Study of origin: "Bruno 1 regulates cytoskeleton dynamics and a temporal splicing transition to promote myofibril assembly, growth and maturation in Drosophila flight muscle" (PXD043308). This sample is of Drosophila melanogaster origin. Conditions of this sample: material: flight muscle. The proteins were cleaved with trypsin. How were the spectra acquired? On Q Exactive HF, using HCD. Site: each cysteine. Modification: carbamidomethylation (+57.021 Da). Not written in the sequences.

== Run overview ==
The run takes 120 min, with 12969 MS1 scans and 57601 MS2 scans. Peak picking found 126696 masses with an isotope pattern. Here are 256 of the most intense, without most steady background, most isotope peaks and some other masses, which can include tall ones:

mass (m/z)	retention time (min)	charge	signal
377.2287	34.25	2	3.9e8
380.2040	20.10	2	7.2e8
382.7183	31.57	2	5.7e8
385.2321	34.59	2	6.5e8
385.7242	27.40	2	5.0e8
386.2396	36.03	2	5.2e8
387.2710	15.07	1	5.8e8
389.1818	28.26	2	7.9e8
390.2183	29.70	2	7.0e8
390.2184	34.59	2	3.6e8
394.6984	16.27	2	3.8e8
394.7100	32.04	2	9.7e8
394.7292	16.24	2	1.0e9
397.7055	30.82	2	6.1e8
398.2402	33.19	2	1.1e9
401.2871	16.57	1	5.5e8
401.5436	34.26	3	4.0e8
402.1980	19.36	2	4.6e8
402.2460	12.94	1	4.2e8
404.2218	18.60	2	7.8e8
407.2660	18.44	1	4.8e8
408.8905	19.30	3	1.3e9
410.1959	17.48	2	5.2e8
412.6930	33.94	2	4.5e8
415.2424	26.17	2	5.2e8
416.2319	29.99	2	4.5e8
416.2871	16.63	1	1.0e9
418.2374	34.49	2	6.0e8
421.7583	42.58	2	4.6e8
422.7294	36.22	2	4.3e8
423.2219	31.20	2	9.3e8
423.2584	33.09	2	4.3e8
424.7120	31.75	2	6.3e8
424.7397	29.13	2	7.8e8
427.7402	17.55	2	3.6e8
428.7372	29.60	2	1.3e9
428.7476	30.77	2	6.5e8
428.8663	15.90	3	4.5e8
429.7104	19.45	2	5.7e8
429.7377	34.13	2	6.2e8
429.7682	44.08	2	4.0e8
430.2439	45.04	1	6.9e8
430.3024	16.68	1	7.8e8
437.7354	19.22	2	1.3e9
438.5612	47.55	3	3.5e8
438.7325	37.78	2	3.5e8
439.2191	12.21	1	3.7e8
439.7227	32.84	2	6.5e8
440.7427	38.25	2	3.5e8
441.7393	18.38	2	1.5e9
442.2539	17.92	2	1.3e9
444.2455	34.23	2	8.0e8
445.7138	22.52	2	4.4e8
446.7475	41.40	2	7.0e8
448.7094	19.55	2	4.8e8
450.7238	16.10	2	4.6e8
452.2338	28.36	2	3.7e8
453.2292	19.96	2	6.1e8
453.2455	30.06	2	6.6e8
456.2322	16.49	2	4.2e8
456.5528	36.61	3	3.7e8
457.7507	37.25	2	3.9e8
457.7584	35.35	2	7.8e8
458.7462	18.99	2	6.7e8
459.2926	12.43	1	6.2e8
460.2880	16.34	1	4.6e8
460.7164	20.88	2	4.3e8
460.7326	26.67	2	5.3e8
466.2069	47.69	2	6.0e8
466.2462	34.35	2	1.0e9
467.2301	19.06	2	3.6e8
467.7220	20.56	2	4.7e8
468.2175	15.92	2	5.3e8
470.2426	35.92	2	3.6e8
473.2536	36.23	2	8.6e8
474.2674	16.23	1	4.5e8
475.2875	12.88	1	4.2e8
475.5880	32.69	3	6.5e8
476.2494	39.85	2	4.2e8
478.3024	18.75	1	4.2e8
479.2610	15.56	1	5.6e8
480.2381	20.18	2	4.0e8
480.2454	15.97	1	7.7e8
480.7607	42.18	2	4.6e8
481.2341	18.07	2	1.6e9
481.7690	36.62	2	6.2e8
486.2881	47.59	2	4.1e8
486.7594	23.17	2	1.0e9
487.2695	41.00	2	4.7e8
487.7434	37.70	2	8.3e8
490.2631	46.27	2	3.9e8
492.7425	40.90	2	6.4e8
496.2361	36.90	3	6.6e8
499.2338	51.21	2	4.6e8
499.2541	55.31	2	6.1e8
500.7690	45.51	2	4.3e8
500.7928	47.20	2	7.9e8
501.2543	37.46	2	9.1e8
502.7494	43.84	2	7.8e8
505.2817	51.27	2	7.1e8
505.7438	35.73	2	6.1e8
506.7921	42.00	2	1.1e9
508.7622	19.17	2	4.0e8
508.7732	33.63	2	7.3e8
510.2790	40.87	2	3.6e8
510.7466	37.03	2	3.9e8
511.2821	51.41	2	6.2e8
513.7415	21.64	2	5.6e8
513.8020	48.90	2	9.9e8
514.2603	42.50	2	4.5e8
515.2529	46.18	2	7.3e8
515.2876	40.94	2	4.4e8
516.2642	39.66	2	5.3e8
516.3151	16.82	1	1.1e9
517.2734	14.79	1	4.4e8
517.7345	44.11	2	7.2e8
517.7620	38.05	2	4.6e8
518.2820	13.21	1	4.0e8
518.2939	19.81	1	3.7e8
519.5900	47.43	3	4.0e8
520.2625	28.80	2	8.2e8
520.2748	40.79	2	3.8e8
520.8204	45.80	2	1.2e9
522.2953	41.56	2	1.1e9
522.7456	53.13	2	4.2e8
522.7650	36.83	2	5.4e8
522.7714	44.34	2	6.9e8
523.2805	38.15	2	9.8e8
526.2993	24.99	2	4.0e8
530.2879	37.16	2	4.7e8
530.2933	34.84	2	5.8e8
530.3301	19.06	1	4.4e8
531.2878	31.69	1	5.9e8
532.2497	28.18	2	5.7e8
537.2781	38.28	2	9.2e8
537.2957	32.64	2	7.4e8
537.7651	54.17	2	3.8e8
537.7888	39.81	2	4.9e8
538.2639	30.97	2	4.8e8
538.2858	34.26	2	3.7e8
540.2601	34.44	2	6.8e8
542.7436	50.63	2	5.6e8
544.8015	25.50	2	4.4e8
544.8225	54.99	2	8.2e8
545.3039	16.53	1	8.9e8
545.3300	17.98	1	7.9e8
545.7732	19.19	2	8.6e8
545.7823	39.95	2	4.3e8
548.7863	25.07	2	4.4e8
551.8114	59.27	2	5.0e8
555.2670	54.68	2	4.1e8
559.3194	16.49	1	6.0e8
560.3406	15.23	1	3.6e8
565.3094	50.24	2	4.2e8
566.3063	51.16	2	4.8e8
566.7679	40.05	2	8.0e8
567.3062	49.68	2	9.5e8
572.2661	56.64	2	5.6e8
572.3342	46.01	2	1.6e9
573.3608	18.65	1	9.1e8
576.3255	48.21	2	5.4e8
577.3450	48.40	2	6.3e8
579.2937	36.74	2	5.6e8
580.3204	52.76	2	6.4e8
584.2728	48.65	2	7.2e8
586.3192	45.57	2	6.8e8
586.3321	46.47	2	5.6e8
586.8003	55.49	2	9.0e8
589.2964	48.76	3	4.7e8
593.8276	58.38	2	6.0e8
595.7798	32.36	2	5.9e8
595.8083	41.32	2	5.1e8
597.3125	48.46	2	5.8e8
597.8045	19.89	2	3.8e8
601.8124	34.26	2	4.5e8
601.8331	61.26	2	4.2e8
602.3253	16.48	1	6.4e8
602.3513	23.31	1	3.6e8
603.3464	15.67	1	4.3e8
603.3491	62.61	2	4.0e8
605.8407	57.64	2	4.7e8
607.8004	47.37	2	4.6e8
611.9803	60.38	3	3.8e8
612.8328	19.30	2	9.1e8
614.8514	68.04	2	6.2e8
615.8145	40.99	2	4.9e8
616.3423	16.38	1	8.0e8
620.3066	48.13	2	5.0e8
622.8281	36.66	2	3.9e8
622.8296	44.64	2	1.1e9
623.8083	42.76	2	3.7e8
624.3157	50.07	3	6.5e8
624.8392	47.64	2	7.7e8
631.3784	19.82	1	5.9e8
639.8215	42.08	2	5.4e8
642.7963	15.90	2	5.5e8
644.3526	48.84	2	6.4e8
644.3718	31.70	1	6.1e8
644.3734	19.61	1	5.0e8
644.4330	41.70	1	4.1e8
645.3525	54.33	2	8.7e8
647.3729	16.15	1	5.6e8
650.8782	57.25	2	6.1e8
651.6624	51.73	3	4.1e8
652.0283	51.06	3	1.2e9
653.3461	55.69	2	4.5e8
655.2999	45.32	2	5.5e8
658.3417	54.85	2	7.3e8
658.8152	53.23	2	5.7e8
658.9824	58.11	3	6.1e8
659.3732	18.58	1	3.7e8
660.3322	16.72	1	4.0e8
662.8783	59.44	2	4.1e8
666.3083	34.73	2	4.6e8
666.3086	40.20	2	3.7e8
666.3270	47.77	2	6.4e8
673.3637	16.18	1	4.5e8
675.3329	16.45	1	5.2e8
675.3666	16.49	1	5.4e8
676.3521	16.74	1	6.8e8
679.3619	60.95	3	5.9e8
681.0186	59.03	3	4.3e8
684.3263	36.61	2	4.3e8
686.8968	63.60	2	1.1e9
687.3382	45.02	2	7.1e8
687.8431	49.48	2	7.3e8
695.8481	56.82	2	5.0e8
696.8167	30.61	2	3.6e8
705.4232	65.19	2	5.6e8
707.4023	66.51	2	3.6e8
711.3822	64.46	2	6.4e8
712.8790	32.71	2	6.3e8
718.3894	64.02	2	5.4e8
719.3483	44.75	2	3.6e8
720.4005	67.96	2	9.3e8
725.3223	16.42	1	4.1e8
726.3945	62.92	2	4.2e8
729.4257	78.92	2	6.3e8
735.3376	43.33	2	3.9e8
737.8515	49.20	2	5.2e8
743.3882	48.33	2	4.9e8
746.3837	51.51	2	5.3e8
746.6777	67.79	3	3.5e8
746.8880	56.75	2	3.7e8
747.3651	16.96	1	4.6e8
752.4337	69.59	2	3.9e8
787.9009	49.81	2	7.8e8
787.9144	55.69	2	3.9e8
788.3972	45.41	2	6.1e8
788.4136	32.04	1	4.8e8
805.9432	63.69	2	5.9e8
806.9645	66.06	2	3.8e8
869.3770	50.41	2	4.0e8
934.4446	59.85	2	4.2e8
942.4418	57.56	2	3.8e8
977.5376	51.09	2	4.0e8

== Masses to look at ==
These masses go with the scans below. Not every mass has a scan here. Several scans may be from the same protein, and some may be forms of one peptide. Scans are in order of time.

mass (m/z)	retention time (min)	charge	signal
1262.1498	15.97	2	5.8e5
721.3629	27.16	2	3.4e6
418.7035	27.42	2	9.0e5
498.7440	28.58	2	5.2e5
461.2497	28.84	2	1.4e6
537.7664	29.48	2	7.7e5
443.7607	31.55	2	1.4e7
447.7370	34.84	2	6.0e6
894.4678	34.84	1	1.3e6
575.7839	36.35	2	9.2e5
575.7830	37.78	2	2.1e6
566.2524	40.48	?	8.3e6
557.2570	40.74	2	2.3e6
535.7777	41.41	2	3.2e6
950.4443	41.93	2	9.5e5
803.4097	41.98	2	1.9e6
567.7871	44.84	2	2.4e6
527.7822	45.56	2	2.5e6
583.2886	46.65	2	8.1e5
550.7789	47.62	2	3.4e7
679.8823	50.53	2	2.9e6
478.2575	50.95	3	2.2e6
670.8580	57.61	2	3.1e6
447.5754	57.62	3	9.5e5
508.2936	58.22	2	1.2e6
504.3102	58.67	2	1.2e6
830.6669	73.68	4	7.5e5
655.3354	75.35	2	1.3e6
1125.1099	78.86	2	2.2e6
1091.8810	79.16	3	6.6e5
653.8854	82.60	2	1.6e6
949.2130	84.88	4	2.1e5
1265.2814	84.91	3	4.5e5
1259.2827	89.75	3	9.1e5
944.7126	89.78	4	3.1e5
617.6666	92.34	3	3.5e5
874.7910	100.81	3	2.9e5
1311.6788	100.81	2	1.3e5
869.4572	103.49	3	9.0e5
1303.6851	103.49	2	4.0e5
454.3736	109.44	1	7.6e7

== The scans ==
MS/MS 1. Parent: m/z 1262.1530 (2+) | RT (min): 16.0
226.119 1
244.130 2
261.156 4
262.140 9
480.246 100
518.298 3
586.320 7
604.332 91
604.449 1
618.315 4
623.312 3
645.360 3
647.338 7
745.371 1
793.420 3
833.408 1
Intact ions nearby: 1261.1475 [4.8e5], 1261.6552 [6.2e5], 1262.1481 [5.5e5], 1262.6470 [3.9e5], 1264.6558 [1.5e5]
Explained peaks: no ion series assigned
Shortlist: none found

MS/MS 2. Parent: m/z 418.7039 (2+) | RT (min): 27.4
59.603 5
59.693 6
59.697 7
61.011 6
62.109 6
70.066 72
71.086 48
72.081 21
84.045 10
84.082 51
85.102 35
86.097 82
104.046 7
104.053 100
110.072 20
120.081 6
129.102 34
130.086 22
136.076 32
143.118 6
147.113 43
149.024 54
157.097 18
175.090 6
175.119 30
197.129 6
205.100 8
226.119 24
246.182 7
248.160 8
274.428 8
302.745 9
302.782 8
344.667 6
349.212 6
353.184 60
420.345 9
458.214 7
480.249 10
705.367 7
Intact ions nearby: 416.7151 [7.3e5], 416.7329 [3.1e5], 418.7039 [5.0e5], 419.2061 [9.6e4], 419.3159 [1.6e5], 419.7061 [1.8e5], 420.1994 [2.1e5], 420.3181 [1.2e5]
Explained peaks: 147.11 y1 +K, 248.16 y2 +T, 349.21 y3 +T, 480.25 y4 +M, 705.37 y6 +PQ, 353.18 y6++, 129.10 y1-H2O, 130.09 y1-NH3, 344.67 y6-NH3++, 70.07 P immonium, 84.05 Q-NH3 immonium, 84.08 K-NH3 immonium, 104.05 M immonium
Shortlist:
- MPQMTTK (very strong, 98%)
Protein: Mitochondrial import inner membrane translocase subunit TIM14 (Tim14, Q9VTJ8)

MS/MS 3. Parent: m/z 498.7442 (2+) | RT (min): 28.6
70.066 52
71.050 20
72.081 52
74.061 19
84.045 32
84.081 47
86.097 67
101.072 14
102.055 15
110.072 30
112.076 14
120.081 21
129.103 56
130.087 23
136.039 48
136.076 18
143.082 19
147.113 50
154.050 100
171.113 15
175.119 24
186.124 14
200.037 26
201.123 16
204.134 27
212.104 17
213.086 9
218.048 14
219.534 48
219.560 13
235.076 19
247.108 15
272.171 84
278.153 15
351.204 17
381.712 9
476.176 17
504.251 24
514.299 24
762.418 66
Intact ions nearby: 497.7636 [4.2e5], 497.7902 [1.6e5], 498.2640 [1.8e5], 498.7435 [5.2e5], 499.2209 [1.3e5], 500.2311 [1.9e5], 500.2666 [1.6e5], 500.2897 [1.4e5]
Explained peaks: 147.11 y1 +K, 762.42 y7, 381.71 y7++, 235.08 b2 +SM[Oxidation], 129.10 y1-H2O, 130.09 y1-NH3, 201.12 y2-NH3, 70.07 P immonium, 74.06 T immonium, 84.05 Q-NH3 immonium, 84.08 K-NH3 immonium, 101.07 Q immonium, 120.08 F immonium
Shortlist:
- SM[Oxidation]PTFAQAK (strong, 90%)
Protein: RE03785p (Ugt37D1, Q8SZD9)

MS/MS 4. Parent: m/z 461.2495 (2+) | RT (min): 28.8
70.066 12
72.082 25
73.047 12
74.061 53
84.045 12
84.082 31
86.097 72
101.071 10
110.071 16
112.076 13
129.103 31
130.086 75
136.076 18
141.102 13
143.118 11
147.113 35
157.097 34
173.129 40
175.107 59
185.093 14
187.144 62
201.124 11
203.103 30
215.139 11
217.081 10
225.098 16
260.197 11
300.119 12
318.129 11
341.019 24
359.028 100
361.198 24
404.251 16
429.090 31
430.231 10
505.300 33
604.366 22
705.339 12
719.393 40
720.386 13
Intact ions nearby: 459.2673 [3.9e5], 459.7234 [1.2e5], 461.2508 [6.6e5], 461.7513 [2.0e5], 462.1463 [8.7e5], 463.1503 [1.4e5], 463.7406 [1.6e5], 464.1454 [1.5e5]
Explained peaks: 147.11 y1 +K, 260.20 y2 +L, 404.25 y4 +GS, 505.30 y5 +T, 604.37 y6 +V, 318.13 b3 +TSE, 129.10 y1-H2O, 130.09 y1-NH3, 300.12 b3-H2O, 74.06 a1, 72.08 V immonium, 84.05 E-H2O immonium, 84.08 K-NH3 immonium, 86.10 L/I immonium
Shortlist:
- TSEVTGSLK (very strong, 99%)
Protein: Fe2OG dioxygenase domain-containing protein (Alkbh8, Q9W232)

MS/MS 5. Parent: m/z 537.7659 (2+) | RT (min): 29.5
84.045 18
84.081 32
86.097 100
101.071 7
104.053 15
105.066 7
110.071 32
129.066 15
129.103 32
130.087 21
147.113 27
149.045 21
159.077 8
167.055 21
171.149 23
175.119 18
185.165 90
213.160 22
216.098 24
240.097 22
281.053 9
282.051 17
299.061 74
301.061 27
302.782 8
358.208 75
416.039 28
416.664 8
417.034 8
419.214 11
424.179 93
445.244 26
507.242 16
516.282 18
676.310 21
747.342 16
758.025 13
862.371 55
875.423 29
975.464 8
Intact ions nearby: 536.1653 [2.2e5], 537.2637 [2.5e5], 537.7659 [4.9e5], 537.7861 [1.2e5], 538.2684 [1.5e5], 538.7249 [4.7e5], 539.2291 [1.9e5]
Explained peaks: 147.11 y1 +K, 358.21 y4 +PGG, 445.24 y5 +S, 516.28 y6 +A, 676.31 y7 +C, 747.34 y8 +A, 862.37 y9 +D, 975.46 y10 +L, 213.16 b2 +VL, 129.10 y1-H2O, 130.09 y1-NH3, 185.17 a2, 159.08 internal-AS, 84.08 K-NH3 immonium, 86.10 L/I immonium
Shortlist:
- VLDACASPGGK (very strong, 99%)
Protein: NOL1/NOP2/Sun domain family member 4 (l(2)10685, Q9VPX3)

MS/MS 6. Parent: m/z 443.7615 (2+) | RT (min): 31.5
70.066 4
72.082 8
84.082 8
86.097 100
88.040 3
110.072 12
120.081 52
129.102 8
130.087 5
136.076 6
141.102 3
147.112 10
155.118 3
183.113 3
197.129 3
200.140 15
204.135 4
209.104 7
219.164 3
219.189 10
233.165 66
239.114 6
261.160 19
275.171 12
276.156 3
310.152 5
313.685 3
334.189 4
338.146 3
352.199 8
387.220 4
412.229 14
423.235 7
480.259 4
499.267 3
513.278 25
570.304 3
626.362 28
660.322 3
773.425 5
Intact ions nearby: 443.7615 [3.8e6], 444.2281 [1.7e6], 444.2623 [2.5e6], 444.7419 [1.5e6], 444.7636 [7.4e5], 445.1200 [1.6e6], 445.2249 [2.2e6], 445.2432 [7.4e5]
Explained peaks: 147.11 y1 +K, 204.14 y2 +G, 275.17 y3 +A, 412.23 y4 +H, 513.28 y5 +T, 626.36 y6 +I, 313.69 y6++, 773.43 y7 +F, 387.22 y7++, 261.16 b2 +LF, 129.10 y1-H2O, 130.09 y1-NH3, 233.17 a2, 209.10 internal-HA, 239.11 internal-TH, 310.15 internal-THA, 334.19 internal-ITH-H2O, 352.20 internal-ITH, 423.24 internal-ITHA, 499.27 internal-FITH, 84.08 K-NH3 immonium, 86.10 L/I immonium, 110.07 H immonium, 120.08 F immonium
Shortlist:
- LFITHAGK (very strong, 99%)
Protein: RE03785p (Ugt37D1, Q8SZD9)

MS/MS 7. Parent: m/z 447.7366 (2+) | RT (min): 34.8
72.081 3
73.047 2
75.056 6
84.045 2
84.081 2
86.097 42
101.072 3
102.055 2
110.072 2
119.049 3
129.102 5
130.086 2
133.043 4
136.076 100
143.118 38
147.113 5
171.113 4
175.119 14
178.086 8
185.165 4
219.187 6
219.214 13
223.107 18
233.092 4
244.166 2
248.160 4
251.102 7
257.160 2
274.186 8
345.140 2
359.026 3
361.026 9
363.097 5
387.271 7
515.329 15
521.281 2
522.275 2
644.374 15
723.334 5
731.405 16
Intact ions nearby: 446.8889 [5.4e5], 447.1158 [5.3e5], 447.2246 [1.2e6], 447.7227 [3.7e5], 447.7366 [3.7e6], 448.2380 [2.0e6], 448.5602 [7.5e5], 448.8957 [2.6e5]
Explained peaks: 175.12 y1 +R, 274.19 y2 +V, 387.27 y3 +L, 515.33 y4 +Q, 644.37 y5 +E, 731.41 y6 +S, 251.10 b2 +YS, 257.16 y2-NH3, 233.09 b2-H2O, 223.11 a2, 345.14 internal-SEQ, 72.08 V immonium, 84.05 E-H2O immonium, 86.10 L/I immonium, 101.07 Q immonium, 102.06 E immonium, 136.08 Y immonium
Shortlist:
- YSEQLVR (very strong, 99%)
Protein: Complex I assembly factor Egm, mitochondrial (Egm, Q5U117)

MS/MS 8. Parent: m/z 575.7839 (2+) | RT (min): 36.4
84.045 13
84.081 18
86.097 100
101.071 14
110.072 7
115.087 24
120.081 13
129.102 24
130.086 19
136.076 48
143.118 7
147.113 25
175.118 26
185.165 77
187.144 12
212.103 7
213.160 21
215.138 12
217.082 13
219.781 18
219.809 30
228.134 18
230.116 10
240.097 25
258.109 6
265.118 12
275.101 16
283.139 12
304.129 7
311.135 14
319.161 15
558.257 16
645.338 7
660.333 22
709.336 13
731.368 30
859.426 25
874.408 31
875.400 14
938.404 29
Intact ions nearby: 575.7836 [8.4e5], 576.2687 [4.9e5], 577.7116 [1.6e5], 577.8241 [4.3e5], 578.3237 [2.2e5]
Explained peaks: 147.11 y1 +K, 709.34 y7, 938.40 y9 +ND, 213.16 b2 +VL, 129.10 y1-H2O, 130.09 y1-NH3, 645.34 y7-CH4SO, 874.41 y9-CH4SO, 185.17 a2, 84.08 K-NH3 immonium, 86.10 L/I immonium
Shortlist:
- VLNDGM[Oxidation]AGMVK (weak, 55%)
- VLNDGMAGM[Oxidation]VK (very weak, 35%)
Too few site-determining ions to place the modification firmly.
Protein: RE03785p (Ugt37D1, Q8SZD9)

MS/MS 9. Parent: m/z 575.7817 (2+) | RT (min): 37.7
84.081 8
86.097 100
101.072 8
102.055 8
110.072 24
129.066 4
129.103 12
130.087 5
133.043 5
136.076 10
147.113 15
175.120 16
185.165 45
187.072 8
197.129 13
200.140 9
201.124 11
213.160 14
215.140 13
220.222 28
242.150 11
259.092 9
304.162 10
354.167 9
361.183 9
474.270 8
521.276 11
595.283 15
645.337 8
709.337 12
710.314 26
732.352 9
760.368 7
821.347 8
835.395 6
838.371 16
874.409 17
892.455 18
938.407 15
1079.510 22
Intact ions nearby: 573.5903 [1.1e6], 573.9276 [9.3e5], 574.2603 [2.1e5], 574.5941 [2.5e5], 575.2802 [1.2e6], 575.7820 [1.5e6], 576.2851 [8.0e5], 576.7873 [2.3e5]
Explained peaks: 147.11 y1 +K, 521.28 y5, 709.34 y7 +GM, 938.41 y9 +ND, 213.16 b2 +VL, 129.10 y1-H2O, 130.09 y1-NH3, 645.34 y7-CH4SO, 760.37 y8-CH4SO, 874.41 y9-CH4SO, 185.17 a2, 84.08 K-NH3 immonium, 86.10 L/I immonium
Shortlist:
- VLNDGMAGM[Oxidation]VK (strong, 85%)
Protein: RE03785p (Ugt37D1, Q8SZD9)

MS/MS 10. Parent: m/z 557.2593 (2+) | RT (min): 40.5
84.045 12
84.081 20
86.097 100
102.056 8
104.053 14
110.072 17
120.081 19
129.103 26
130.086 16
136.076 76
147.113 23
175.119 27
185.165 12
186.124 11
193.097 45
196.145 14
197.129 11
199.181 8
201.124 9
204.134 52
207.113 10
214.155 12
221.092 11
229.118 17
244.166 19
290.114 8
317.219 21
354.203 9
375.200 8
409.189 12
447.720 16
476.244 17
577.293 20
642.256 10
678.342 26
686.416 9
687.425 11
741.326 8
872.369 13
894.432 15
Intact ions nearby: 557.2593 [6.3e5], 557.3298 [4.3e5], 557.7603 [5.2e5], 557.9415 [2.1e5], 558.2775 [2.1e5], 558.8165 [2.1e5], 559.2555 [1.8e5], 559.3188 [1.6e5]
Explained peaks: 147.11 y1 +K, 204.13 y2 +G, 642.26 y5 +DCY, 741.33 y6 +V, 872.37 y7 +M, 129.10 y1-H2O, 130.09 y1-NH3, 186.12 y2-H2O, 214.16 a2, 193.10 internal-YG-CO, 221.09 internal-YG, 84.05 Q-NH3 immonium, 84.08 K-NH3 immonium, 86.10 L/I immonium, 104.05 M immonium, 136.08 Y immonium
Shortlist:
- QIMVDCYGK (very strong, 99%)
Protein: Farnesyl pyrophosphate synthase (Fpps, Q7KN61)

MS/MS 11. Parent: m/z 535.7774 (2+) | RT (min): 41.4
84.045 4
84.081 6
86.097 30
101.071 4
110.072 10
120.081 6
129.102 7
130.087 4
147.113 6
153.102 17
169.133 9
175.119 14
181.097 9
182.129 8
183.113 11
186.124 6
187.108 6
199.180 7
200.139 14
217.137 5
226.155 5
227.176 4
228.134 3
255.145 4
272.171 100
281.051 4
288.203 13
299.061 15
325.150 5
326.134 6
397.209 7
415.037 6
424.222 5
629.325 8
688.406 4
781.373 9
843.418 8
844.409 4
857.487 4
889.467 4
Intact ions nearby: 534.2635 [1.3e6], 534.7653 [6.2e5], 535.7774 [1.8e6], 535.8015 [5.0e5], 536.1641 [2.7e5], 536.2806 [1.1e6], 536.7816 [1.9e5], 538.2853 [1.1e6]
Explained peaks: 175.12 y1 +R, 272.17 y2 +P, 629.33 y5 +LED, 843.42 y7 +DV, 228.13 b2 +QV, 255.15 y2-NH3, 325.15 b3-H2O, 326.13 b3-NH3, 424.22 b4-H2O, 781.37 b7-H2O, 101.07 a1, 200.14 a2, 84.05 E-H2O immonium, 86.10 L/I immonium
Shortlist:
- QVDVLEDPR (very strong, 99%)
Protein: RE03785p (Ugt37D1, Q8SZD9)

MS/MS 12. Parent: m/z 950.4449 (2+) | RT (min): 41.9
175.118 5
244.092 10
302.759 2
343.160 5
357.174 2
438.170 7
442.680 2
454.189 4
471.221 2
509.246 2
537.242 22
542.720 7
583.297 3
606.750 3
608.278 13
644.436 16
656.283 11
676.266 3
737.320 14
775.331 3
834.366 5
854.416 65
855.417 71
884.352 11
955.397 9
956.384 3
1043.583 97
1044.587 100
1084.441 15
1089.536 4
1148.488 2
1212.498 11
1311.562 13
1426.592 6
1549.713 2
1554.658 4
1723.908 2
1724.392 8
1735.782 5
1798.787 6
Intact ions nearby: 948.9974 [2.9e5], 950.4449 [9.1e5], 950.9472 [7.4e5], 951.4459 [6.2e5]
Explained peaks: no ion series assigned
Shortlist: no confident match

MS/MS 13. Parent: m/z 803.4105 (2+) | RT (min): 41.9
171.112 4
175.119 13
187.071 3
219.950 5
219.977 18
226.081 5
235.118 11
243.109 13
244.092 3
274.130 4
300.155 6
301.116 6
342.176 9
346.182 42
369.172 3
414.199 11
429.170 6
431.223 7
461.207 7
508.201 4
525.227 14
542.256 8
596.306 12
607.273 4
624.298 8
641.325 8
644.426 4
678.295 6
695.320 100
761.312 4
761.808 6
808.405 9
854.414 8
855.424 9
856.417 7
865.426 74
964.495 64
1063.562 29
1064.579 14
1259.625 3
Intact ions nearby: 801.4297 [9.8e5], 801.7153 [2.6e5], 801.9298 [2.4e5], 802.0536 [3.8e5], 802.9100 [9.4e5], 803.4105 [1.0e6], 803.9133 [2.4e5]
Explained peaks: 175.12 y1 +R, 346.18 y3 +GN, 461.21 y4 +D, 695.32 y6 +PH, 808.41 y7 +L, 865.43 y8 +G, 964.50 y9 +V, 1063.56 y10 +V, 171.11 b2 +LG, 300.16 b3 +E, 678.30 y6-NH3, 525.23 b5-H2O, 624.30 b6-H2O, 187.07 internal-GE, 235.12 internal-PH, 244.09 internal-DQ
Shortlist:
- LGEDQVVGLPHDGNR (strong, 90%)
Protein: Complex I assembly factor Egm, mitochondrial (Egm, Q5U117)

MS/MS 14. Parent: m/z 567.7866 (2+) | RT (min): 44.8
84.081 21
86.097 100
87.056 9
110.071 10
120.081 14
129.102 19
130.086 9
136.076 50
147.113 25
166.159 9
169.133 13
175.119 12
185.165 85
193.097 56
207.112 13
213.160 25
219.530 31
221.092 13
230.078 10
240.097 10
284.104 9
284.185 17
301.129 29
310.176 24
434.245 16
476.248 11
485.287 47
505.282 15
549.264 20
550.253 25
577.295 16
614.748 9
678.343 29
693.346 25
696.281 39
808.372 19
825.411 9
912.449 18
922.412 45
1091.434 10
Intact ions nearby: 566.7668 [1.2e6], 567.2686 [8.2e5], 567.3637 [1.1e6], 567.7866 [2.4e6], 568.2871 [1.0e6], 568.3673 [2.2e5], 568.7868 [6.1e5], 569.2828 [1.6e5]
Relative to scan 9, this peptide measures about 15.99 Da lighter. Shared peaks include that scan's b2 and y1. Moved by the same mass: scan 9's y5 to 505.28, y7 to 693.35, y9 to 922.41.
Explained peaks: 147.11 y1 +K, 434.25 y4 +GMV, 505.28 y5 +A, 693.35 y7 +GM, 808.37 y8 +D, 922.41 y9 +N, 213.16 b2 +VL, 129.10 y1-H2O, 130.09 y1-NH3, 310.18 b3-NH3, 185.17 a2, 230.08 internal-ND, 84.08 K-NH3 immonium, 86.10 L/I immonium, 87.06 N immonium
Shortlist:
- VLNDGMAGMVK (very strong, 99%)
Protein: RE03785p (Ugt37D1, Q8SZD9)

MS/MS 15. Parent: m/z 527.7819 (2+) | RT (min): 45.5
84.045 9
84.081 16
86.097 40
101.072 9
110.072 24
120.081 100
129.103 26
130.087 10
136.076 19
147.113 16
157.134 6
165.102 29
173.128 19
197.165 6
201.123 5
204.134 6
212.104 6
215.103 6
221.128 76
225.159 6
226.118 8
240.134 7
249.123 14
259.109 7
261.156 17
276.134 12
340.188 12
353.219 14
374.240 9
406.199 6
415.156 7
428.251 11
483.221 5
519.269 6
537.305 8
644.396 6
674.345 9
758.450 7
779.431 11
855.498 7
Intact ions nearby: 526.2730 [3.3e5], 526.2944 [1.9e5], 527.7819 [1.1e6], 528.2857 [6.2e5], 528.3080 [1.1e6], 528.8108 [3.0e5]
Explained peaks: 147.11 y1 +K, 261.16 y2 +N, 374.24 y3 +L, 537.31 y4 +Y, 779.43 y6 +EL, 276.13 b2 +FQ, 129.10 y1-H2O, 130.09 y1-NH3, 259.11 b2-NH3, 519.27 p-NH3++, 406.20 internal-ELY, 84.05 E-H2O immonium, 84.08 K-NH3 immonium, 86.10 L/I immonium, 101.07 Q immonium, 120.08 F immonium, 136.08 Y immonium
Shortlist:
- FQELYLNK (very strong, 99%)
Protein: RE03785p (Ugt37D1, Q8SZD9)

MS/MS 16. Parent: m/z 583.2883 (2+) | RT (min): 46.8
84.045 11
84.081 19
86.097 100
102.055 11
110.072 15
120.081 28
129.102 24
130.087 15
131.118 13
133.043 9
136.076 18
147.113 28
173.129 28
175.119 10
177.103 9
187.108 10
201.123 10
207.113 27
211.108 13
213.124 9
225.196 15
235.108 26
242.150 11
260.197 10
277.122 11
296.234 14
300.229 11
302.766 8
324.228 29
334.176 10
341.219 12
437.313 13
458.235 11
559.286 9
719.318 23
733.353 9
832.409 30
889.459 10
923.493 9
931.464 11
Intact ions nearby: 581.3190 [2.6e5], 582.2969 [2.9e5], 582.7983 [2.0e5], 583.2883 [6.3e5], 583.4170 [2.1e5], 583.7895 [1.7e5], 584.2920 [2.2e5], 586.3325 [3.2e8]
Explained peaks: 175.12 y1 +R, 458.24 y4 +PGE, 559.29 y5 +T, 719.32 y6 +C, 832.41 y7 +I, 931.46 y8 +V, 235.11 b2 +SF, 334.18 b3 +V, 207.11 a2, 84.05 E-H2O immonium, 86.10 L/I immonium, 102.06 E immonium, 120.08 F immonium, 133.04 C(cam) immonium
Shortlist:
- SFVICTPGER (very strong, 99%)
Protein: Complex I assembly factor Egm, mitochondrial (Egm, Q5U117)

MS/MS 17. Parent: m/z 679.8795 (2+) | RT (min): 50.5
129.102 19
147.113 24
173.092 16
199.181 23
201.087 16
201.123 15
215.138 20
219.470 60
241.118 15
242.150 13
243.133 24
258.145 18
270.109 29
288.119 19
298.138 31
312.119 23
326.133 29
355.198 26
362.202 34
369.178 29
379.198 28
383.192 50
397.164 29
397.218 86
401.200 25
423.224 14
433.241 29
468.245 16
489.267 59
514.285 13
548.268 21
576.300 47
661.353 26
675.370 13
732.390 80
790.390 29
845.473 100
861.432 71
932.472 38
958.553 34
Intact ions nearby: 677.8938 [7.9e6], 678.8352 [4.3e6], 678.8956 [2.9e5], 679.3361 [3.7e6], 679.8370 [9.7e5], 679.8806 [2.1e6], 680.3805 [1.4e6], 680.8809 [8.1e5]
Explained peaks: 147.11 y1 +K, 489.27 y5, 576.30 y6 +S, 675.37 y7 +V, 732.39 y8 +G, 845.47 y9 +L, 958.55 y10 +I, 201.09 b2 +EA, 288.12 b3 +S, 401.20 b4 +L, 514.29 b5 +I, 129.10 y1-H2O, 270.11 b3-H2O, 383.19 b4-H2O, 173.09 a2, 201.12 internal-SL
Shortlist:
- EASLILGVSPSASK (very strong, 99%)
Protein: Mitochondrial import inner membrane translocase subunit TIM14 (Tim14, Q9VTJ8)

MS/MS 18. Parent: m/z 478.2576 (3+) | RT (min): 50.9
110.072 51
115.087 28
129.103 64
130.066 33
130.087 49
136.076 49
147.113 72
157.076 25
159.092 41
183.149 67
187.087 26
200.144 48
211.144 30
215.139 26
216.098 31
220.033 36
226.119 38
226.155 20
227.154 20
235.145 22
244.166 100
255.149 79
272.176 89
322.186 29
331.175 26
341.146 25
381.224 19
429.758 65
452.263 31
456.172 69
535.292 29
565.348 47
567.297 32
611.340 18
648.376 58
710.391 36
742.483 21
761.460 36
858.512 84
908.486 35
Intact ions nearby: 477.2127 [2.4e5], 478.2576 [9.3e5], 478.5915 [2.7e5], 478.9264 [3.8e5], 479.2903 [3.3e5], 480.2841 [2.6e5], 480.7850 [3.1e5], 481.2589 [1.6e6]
Explained peaks: 147.11 y1 +K, 244.17 y2 +P, 381.22 y3 +H, 452.26 y4 +A, 565.35 y5 +L, 908.49 y8 +DDI, 567.30 y10++ +PQ, 129.10 y1-H2O, 130.09 y1-NH3, 226.16 y2-H2O, 272.18 a2, 322.19 internal-LAH, 341.15 internal-PQD, 456.17 internal-PQDD, 110.07 H immonium, 159.09 W immonium
Shortlist:
- WLPQDDILAHPK (very strong, 99%)
Protein: RE03785p (Ugt37D1, Q8SZD9)

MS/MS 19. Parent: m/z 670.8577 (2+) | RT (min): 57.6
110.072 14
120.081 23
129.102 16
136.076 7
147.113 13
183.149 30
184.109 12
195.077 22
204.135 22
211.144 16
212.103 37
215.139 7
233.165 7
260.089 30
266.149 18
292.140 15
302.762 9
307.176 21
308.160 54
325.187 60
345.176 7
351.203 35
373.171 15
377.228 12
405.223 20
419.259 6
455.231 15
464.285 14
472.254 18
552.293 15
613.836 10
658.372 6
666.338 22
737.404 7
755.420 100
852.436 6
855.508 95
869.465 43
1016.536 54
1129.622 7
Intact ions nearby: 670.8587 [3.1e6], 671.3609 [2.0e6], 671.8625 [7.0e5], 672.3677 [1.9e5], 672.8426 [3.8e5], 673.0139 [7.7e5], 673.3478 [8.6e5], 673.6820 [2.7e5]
Explained peaks: 147.11 y1 +K, 204.14 y2 +G, 351.20 y3 +F, 464.29 y4 +I, 658.37 y6 +GH, 755.42 y7 +P, 869.47 y8 +N, 1016.54 y9 +F, 1129.62 y10 +L, 613.84 y11++ +P, 212.10 b2 +NP, 325.19 b3 +L, 472.25 b4 +F, 129.10 y1-H2O, 852.44 y8-NH3, 195.08 b2-NH3, 307.18 b3-H2O, 308.16 b3-NH3, 455.23 b4-NH3, 184.11 a2, 183.15 internal-PL-CO, 211.14 internal-PL, 292.14 internal-PGH, 405.22 internal-PGHI, 552.29 internal-PGHIF, 110.07 H immonium, 120.08 F immonium
Shortlist:
- NPLFNPGHIFGK (very strong, 99%)
Protein: Complex I assembly factor Egm, mitochondrial (Egm, Q5U117)

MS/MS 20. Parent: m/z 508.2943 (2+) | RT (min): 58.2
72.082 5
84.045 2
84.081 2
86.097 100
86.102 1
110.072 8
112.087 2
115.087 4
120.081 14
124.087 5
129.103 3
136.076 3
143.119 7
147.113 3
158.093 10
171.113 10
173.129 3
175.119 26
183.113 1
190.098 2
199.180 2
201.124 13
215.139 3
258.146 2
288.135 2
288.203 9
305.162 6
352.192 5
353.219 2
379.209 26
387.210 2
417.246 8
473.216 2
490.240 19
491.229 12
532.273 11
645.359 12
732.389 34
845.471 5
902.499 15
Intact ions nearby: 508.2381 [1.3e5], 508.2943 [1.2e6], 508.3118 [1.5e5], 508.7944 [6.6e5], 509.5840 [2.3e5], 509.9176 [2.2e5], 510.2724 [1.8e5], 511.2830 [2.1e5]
Explained peaks: 175.12 y1 +R, 288.20 y2 +L, 417.25 y3 +E, 532.27 y4 +D, 645.36 y5 +L, 732.39 y6 +S, 845.47 y7 +L, 902.50 y8 +G, 171.11 b2 +LG, 158.09 y1-NH3, 353.22 b4-H2O, 143.12 a2, 173.13 internal-LS-CO, 183.11 internal-LS-H2O, 201.12 internal-LS, 258.15 internal-GLS, 84.05 E-H2O immonium, 86.10 L/I immonium, 112.09 R-NH3 immonium
Shortlist:
- LGLSLDELR (very strong, 99%)
Protein: RH42907p (CG32032, Q8IGE3)

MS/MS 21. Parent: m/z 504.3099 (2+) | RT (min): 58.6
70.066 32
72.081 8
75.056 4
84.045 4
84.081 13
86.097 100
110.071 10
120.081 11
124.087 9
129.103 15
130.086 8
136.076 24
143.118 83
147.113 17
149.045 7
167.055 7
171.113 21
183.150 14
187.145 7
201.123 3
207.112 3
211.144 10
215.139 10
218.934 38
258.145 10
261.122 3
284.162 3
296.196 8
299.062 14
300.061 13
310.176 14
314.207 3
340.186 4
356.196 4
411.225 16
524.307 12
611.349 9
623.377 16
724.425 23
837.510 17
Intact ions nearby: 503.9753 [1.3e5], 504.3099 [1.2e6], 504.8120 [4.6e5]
Explained peaks: 147.11 y1 +K, 310.18 y2 +Y, 411.23 y3 +T, 524.31 y4 +L, 623.38 y5 +V, 724.43 y6 +T, 837.51 y7 +L, 171.11 b2 +GI, 129.10 y1-H2O, 130.09 y1-NH3, 143.12 a2, 187.15 internal-LT-CO, 201.12 internal-TV, 215.14 internal-LT, 296.20 internal-LTV-H2O, 314.21 internal-LTV, 72.08 V immonium, 84.08 K-NH3 immonium, 86.10 L/I immonium, 136.08 Y immonium
Shortlist:
- GILTVLTYK (very strong, 99%)
Protein: Farnesyl pyrophosphate synthase (Fpps, Q7KN61)

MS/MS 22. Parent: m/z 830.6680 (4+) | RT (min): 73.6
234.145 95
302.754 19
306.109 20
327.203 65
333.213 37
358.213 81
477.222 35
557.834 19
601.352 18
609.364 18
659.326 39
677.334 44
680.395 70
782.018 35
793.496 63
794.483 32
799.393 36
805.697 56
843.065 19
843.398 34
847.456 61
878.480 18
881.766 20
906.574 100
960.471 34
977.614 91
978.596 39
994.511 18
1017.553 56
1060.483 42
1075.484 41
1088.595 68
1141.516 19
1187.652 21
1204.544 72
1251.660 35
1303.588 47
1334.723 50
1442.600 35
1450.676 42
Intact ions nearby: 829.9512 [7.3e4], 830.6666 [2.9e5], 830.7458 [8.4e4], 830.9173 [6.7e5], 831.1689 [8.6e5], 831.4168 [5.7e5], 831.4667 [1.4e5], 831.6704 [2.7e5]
Explained peaks: 234.15 y2 +SK, 333.21 y3 +V, 609.36 y5 +YL, 680.40 y6 +A, 793.50 y7 +I, 906.57 y8 +I, 977.61 y9 +A, 557.83 y10++ +H, 601.35 y11++ +S, 881.77 y23+++, 477.22 b4, 677.33 b6 +TV, 843.07 b22+++, 659.33 b6-H2O, 843.40 b22+++ isotope
Shortlist:
- NPQHTVPTLEDDGHYIWDSHAIIAYLVSK (strong, 90%)
Protein: LD04004p (GstE7, Q8MR33)

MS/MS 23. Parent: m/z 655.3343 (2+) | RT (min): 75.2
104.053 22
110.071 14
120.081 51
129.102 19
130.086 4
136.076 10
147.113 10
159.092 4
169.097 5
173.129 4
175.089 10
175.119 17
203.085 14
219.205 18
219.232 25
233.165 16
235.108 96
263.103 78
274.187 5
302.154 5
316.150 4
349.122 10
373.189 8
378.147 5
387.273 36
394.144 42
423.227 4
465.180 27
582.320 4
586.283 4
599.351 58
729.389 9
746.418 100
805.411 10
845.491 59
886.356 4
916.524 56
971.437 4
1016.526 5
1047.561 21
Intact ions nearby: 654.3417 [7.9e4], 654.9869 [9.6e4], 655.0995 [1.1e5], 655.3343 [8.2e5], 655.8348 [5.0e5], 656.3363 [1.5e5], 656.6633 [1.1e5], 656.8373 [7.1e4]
Explained peaks: 175.12 y1 +R, 274.19 y2 +V, 387.27 y3 +L, 599.35 y5 +PD, 746.42 y6 +F, 845.49 y7 +V, 916.52 y8 +A, 1047.56 y9 +M, 263.10 b2 +DF, 394.14 b3 +M, 465.18 b4 +A, 582.32 y5-NH3, 729.39 y6-NH3, 235.11 a2, 175.09 internal-MA-CO, 203.09 internal-MA, 302.15 internal-MAV, 104.05 M immonium, 120.08 F immonium
Shortlist:
- DFMAVFPDLVR (very strong, 99%)
Protein: Farnesyl pyrophosphate synthase (Fpps, Q7KN61)

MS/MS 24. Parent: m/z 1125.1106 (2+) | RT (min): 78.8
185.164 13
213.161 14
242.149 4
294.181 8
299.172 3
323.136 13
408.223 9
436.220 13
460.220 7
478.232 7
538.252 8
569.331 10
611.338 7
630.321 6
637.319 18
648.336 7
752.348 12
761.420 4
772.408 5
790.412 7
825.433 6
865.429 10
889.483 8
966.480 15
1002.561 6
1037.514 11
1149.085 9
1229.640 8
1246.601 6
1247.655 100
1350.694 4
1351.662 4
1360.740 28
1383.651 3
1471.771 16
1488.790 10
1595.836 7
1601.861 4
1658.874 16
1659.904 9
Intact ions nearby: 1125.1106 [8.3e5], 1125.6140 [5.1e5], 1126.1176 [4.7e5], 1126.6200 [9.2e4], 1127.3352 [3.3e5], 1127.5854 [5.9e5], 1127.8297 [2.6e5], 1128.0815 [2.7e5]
Explained peaks: 294.18 y2 +FK, 538.25 y4 +DE, 637.32 y5 +V, 752.35 y6 +D, 865.43 y7 +L, 966.48 y8 +T, 1037.51 y9 +A, 1247.66 y11 +PL, 1360.74 y12 +L, 1488.79 y13 +Q, 1601.86 y14 +L, 213.16 b2 +LV, 648.34 b7, 761.42 b8 +L, 889.48 b9 +Q, 1002.56 b10 +L, 1229.64 y11-H2O, 1471.77 y13-NH3, 630.32 b7-H2O, 185.16 a2, 242.15 internal-LQ, 299.17 internal-GLQ, 611.34 internal-PLATLD
Shortlist:
- LVASGYGLQLPLATLDVDEFK (very strong, 99%)
Protein: RE03785p (Ugt37D1, Q8SZD9)

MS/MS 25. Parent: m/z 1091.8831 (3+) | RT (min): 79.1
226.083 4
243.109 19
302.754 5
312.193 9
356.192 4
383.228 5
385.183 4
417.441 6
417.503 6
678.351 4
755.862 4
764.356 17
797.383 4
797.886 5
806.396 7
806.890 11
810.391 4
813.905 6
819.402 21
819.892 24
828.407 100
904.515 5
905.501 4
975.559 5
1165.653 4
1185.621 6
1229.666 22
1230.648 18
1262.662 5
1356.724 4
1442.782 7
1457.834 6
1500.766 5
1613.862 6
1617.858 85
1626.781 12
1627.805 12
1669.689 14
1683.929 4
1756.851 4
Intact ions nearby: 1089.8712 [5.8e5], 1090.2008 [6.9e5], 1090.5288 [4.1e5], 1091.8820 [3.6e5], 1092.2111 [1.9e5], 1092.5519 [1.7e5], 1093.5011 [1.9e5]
Explained peaks: no ion series assigned
Shortlist: no peptide assigned

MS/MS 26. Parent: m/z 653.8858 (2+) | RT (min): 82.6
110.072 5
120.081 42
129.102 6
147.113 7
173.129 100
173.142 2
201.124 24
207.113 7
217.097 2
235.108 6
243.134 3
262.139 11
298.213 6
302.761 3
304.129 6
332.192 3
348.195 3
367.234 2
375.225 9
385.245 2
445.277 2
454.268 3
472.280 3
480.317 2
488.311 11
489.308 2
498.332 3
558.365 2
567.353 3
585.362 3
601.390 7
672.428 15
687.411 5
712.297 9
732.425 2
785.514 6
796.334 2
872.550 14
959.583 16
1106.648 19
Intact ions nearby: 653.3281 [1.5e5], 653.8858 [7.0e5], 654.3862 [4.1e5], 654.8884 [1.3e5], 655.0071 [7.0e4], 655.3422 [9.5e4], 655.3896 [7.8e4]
Explained peaks: 147.11 y1 +K, 262.14 y2 +D, 375.23 y3 +I, 488.31 y4 +L, 601.39 y5 +L, 672.43 y6 +A, 785.51 y7 +L, 872.55 y8 +S, 959.58 y9 +S, 1106.65 y10 +F, 201.12 b2 +SI, 348.20 b3 +F, 129.10 y1-H2O, 173.13 a2, 207.11 internal-FS-CO, 217.10 internal-FS-H2O, 235.11 internal-FS, 298.21 internal-LAL, 385.25 internal-SLAL, 120.08 F immonium
Shortlist:
- SIFSSLALLIDK (very strong, 99%)
Protein: RE03785p (Ugt37D1, Q8SZD9)

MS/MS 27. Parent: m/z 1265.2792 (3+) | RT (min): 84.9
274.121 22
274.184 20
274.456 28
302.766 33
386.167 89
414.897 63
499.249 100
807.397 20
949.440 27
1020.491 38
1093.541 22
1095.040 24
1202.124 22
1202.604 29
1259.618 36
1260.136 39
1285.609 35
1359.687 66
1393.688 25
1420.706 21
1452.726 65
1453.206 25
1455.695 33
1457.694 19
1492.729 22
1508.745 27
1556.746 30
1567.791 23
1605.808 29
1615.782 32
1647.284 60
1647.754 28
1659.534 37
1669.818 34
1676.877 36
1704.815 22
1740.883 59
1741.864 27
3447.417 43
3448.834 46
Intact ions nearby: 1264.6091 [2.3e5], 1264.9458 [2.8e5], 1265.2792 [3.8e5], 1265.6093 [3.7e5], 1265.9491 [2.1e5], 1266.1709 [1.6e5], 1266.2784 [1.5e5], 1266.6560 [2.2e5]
Explained peaks: 274.18 y2 +VR, 949.44 y9, 1020.49 y10 +A, 1285.61 y12 +QH, 1455.70 y14 +GL, 1556.75 y15 +T, 1669.82 y16 +L, 1740.88 y17 +A, 1095.04 y21++, 1202.12 y23++ +TL, 1259.62 y24++ +D, 1359.69 y26++ +SL, 1452.73 y28++ +GE, 1647.28 y31++ +CTQ, 386.17 b4, 499.25 b5 +L, 1093.54 y11-CH4SO, 1676.88 y17-CH4SO, 274.12 internal-LC
Shortlist:
- DAAQLCTQGESLDTLGMFIALTGLQHAGQAM[Oxidation]NTGVR at M+2 (strong, 90%)
Protein: Complex I assembly factor Egm, mitochondrial (Egm, Q5U117)

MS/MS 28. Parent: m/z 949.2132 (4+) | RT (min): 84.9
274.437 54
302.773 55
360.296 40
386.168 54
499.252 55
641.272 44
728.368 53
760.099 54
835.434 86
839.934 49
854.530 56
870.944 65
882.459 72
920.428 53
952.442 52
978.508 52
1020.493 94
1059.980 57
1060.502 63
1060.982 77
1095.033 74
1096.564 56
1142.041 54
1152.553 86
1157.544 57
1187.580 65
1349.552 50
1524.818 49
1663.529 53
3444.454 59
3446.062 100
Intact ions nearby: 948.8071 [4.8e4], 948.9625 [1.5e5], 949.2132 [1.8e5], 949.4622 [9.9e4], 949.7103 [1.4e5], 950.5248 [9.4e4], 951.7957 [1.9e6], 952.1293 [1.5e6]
Explained peaks: 1020.49 y10, 1157.54 y11 +H, 728.37 y14++ +GLQ, 835.43 y16++ +LT, 870.94 y17++ +A, 1095.03 y21++, 386.17 b4, 499.25 b5 +L, 641.27 b6-H2O
Shortlist:
- DAAQLCTQGESLDTLGMFIALTGLQHAGQAM[Oxidation]NTGVR at M+2 (weak, 60%)
Protein: Complex I assembly factor Egm, mitochondrial (Egm, Q5U117), if the peptide is right

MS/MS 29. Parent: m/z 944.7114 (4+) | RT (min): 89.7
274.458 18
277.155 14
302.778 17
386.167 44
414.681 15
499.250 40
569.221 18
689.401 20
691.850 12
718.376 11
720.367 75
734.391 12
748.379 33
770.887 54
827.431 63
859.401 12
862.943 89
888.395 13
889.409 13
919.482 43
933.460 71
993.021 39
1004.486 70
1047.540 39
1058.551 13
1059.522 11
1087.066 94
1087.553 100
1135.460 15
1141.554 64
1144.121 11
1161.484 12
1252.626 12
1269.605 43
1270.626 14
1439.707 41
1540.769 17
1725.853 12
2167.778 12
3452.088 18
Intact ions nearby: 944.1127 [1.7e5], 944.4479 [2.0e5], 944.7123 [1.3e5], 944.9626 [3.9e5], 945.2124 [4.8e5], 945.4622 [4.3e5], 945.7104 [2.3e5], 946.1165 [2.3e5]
Explained peaks: 748.38 y7, 933.46 y9 +GQ, 1004.49 y10 +A, 1141.55 y11 +H, 1269.61 y12 +Q, 691.85 y13++ +L, 1439.71 y14 +G, 720.37 y14++, 1540.77 y15 +T, 770.89 y15++, 827.43 y16++ +L, 862.94 y17++ +A, 919.48 y18++ +I, 993.02 y19++ +F, 1058.55 y20++ +M, 1087.07 y21++ +G, 386.17 b4, 499.25 b5 +L, 888.40 b8 +CTQ, 1161.48 b11 +GES, 859.40 y8-NH3
Shortlist:
- DAAQLCTQGESLDTLGMFIALTGLQHAGQAMNTGVR (very strong, 99%)
Protein: Complex I assembly factor Egm, mitochondrial (Egm, Q5U117)

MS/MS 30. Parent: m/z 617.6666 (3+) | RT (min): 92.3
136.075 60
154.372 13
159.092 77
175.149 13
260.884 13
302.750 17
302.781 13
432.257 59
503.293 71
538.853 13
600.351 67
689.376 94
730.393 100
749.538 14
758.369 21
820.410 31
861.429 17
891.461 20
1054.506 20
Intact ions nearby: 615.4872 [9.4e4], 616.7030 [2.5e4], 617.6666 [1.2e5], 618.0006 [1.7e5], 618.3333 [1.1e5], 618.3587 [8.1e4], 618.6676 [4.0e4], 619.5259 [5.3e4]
Explained peaks: 432.26 y4, 503.29 y5 +A, 689.38 y6 +W, 820.41 y7 +M, 891.46 y8 +A, 1054.51 y9 +Y, 136.08 Y immonium, 159.09 W immonium
Shortlist:
- LAEVGTLIYAMWASVAR (strong, 90%)
Protein: Complex I assembly factor Egm, mitochondrial (Egm, Q5U117)

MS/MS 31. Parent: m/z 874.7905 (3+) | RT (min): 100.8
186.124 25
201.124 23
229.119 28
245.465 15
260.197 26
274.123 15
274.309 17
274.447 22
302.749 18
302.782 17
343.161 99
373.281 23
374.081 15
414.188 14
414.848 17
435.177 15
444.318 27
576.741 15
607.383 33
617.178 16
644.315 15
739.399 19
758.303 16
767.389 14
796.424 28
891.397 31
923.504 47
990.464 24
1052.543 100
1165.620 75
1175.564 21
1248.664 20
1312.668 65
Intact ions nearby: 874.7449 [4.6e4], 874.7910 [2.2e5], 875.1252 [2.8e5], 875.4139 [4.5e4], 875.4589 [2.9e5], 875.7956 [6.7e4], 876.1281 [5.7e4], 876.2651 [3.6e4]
Explained peaks: 260.20 y2 +LK, 373.28 y3 +I, 444.32 y4 +A, 607.38 y5 +Y, 923.50 y8 +NAM, 1052.54 y9 +E, 1165.62 y10 +I, 1312.67 y11 +M[Oxidation], 229.12 b2 +VE, 343.16 b3 +N, 1248.66 y11-CH4SO, 767.39 b8-NH3, 201.12 a2
Shortlist:
- VENVGLTAINDALM[Oxidation]IENAMYAILK (strong, 90%)
Protein: Farnesyl pyrophosphate synthase (Fpps, Q7KN61)

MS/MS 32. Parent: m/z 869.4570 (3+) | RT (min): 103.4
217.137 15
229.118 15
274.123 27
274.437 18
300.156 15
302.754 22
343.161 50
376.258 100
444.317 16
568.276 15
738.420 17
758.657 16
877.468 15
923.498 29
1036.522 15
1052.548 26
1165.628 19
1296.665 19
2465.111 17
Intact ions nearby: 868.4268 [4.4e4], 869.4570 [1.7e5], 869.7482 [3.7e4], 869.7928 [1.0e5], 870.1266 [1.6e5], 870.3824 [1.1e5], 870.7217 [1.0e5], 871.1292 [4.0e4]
Compared with scan 31, the neutral mass is about 16.00 Da lighter. Shared peaks include that scan's b2, b3, y4, y8, y9 and y10. Shifted by that mass: that scan's y11 to 1296.67.
Explained peaks: 444.32 y4, 738.42 y6 +MY, 923.50 y8 +NA, 1052.55 y9 +E, 1165.63 y10 +I, 1296.67 y11 +M, 229.12 b2 +VE, 343.16 b3 +N, 300.16 internal-DAL
Shortlist:
- VENVGLTAINDALMIENAMYAILK (strong, 90%)
Protein: Farnesyl pyrophosphate synthase (Fpps, Q7KN61)

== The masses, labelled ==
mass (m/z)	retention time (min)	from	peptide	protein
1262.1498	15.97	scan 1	unlabelled	-
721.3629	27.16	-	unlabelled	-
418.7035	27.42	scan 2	MPQMTTK	Tim14
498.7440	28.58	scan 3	SM[Oxidation]PTFAQAK	Ugt37D1
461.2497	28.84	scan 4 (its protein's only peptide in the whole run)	TSEVTGSLK	Alkbh8 (rests on one peptide)
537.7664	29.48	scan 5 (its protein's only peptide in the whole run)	VLDACASPGGK	NOL1/NOP2/Sun domain family member 4 (Q9VPX3) (rests on one peptide)
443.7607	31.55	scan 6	LFITHAGK	Ugt37D1
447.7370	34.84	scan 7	YSEQLVR	Egm
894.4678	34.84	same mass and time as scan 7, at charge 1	YSEQLVR	Egm
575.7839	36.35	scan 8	VLNDGM[Oxidation]AGMVK (site uncertain)	Ugt37D1
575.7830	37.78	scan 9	VLNDGMAGM[Oxidation]VK	Ugt37D1
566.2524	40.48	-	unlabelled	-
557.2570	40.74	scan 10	QIMVDCYGK	Fpps
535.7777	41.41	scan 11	QVDVLEDPR	Ugt37D1
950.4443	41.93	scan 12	unlabelled	-
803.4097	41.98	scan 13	LGEDQVVGLPHDGNR	Egm
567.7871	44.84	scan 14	VLNDGMAGMVK	Ugt37D1
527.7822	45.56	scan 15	FQELYLNK	Ugt37D1
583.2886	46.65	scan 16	SFVICTPGER	Egm
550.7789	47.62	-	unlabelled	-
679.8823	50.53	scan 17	EASLILGVSPSASK	Tim14
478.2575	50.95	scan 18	WLPQDDILAHPK	Ugt37D1
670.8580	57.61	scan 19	NPLFNPGHIFGK	Egm
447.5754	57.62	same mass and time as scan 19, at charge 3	NPLFNPGHIFGK	Egm
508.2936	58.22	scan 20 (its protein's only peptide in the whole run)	LGLSLDELR	RH42907p (Q8IGE3) (rests on one peptide)
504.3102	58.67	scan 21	GILTVLTYK	Fpps
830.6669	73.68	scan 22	NPQHTVPTLEDDGHYIWDSHAIIAYLVSK	GstE7
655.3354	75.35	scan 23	DFMAVFPDLVR	Fpps
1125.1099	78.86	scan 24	LVASGYGLQLPLATLDVDEFK	Ugt37D1
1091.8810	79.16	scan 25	unlabelled	-
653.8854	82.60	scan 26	SIFSSLALLIDK	Ugt37D1
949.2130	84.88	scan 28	DAAQLCTQGESLDTLGMFIALTGLQHAGQAM[Oxidation]NTGVR at M+2 (uncertain)	Egm, if the peptide is right
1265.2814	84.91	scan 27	DAAQLCTQGESLDTLGMFIALTGLQHAGQAM[Oxidation]NTGVR at M+2	Egm
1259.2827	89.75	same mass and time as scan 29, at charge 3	DAAQLCTQGESLDTLGMFIALTGLQHAGQAMNTGVR	Egm
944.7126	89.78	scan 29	DAAQLCTQGESLDTLGMFIALTGLQHAGQAMNTGVR	Egm
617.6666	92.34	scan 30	LAEVGTLIYAMWASVAR	Egm
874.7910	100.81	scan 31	VENVGLTAINDALM[Oxidation]IENAMYAILK	Fpps
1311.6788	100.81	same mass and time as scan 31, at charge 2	VENVGLTAINDALM[Oxidation]IENAMYAILK	Fpps
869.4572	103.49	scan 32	VENVGLTAINDALMIENAMYAILK	Fpps
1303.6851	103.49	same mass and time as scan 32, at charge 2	VENVGLTAINDALMIENAMYAILK	Fpps
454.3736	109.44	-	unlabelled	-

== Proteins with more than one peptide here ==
- Scans 2 and 17: 2 peptides of Mitochondrial import inner membrane translocase subunit TIM14 (Tim14, Q9VTJ8). These scans cover residues 26-32 and 66-79 of its 118 residues.
- Scans 3, 6, 8, 9, 11, 14, 15, 18, 24 and 26: 8 peptides of RE03785p (Ugt37D1, Q8SZD9). These scans cover residues 93-103, 114-142, 246-254, 364-375, 378-385 and 414-434 of its 543 residues.
- Scans 7, 13, 16, 19, 27, 29 and 30: 6 peptides of Complex I assembly factor Egm, mitochondrial (Egm, Q5U117). These scans cover residues 231-240, 300-321, 438-473, 477-488 and 551-567 of its 639 residues. Scan 28 may belong here too.
- Scans 10, 21, 23, 31 and 32: 4 peptides of Farnesyl pyrophosphate synthase (Fpps, Q7KN61). These scans cover residues 86-96, 130-138, 190-213 and 350-358 of its 419 residues.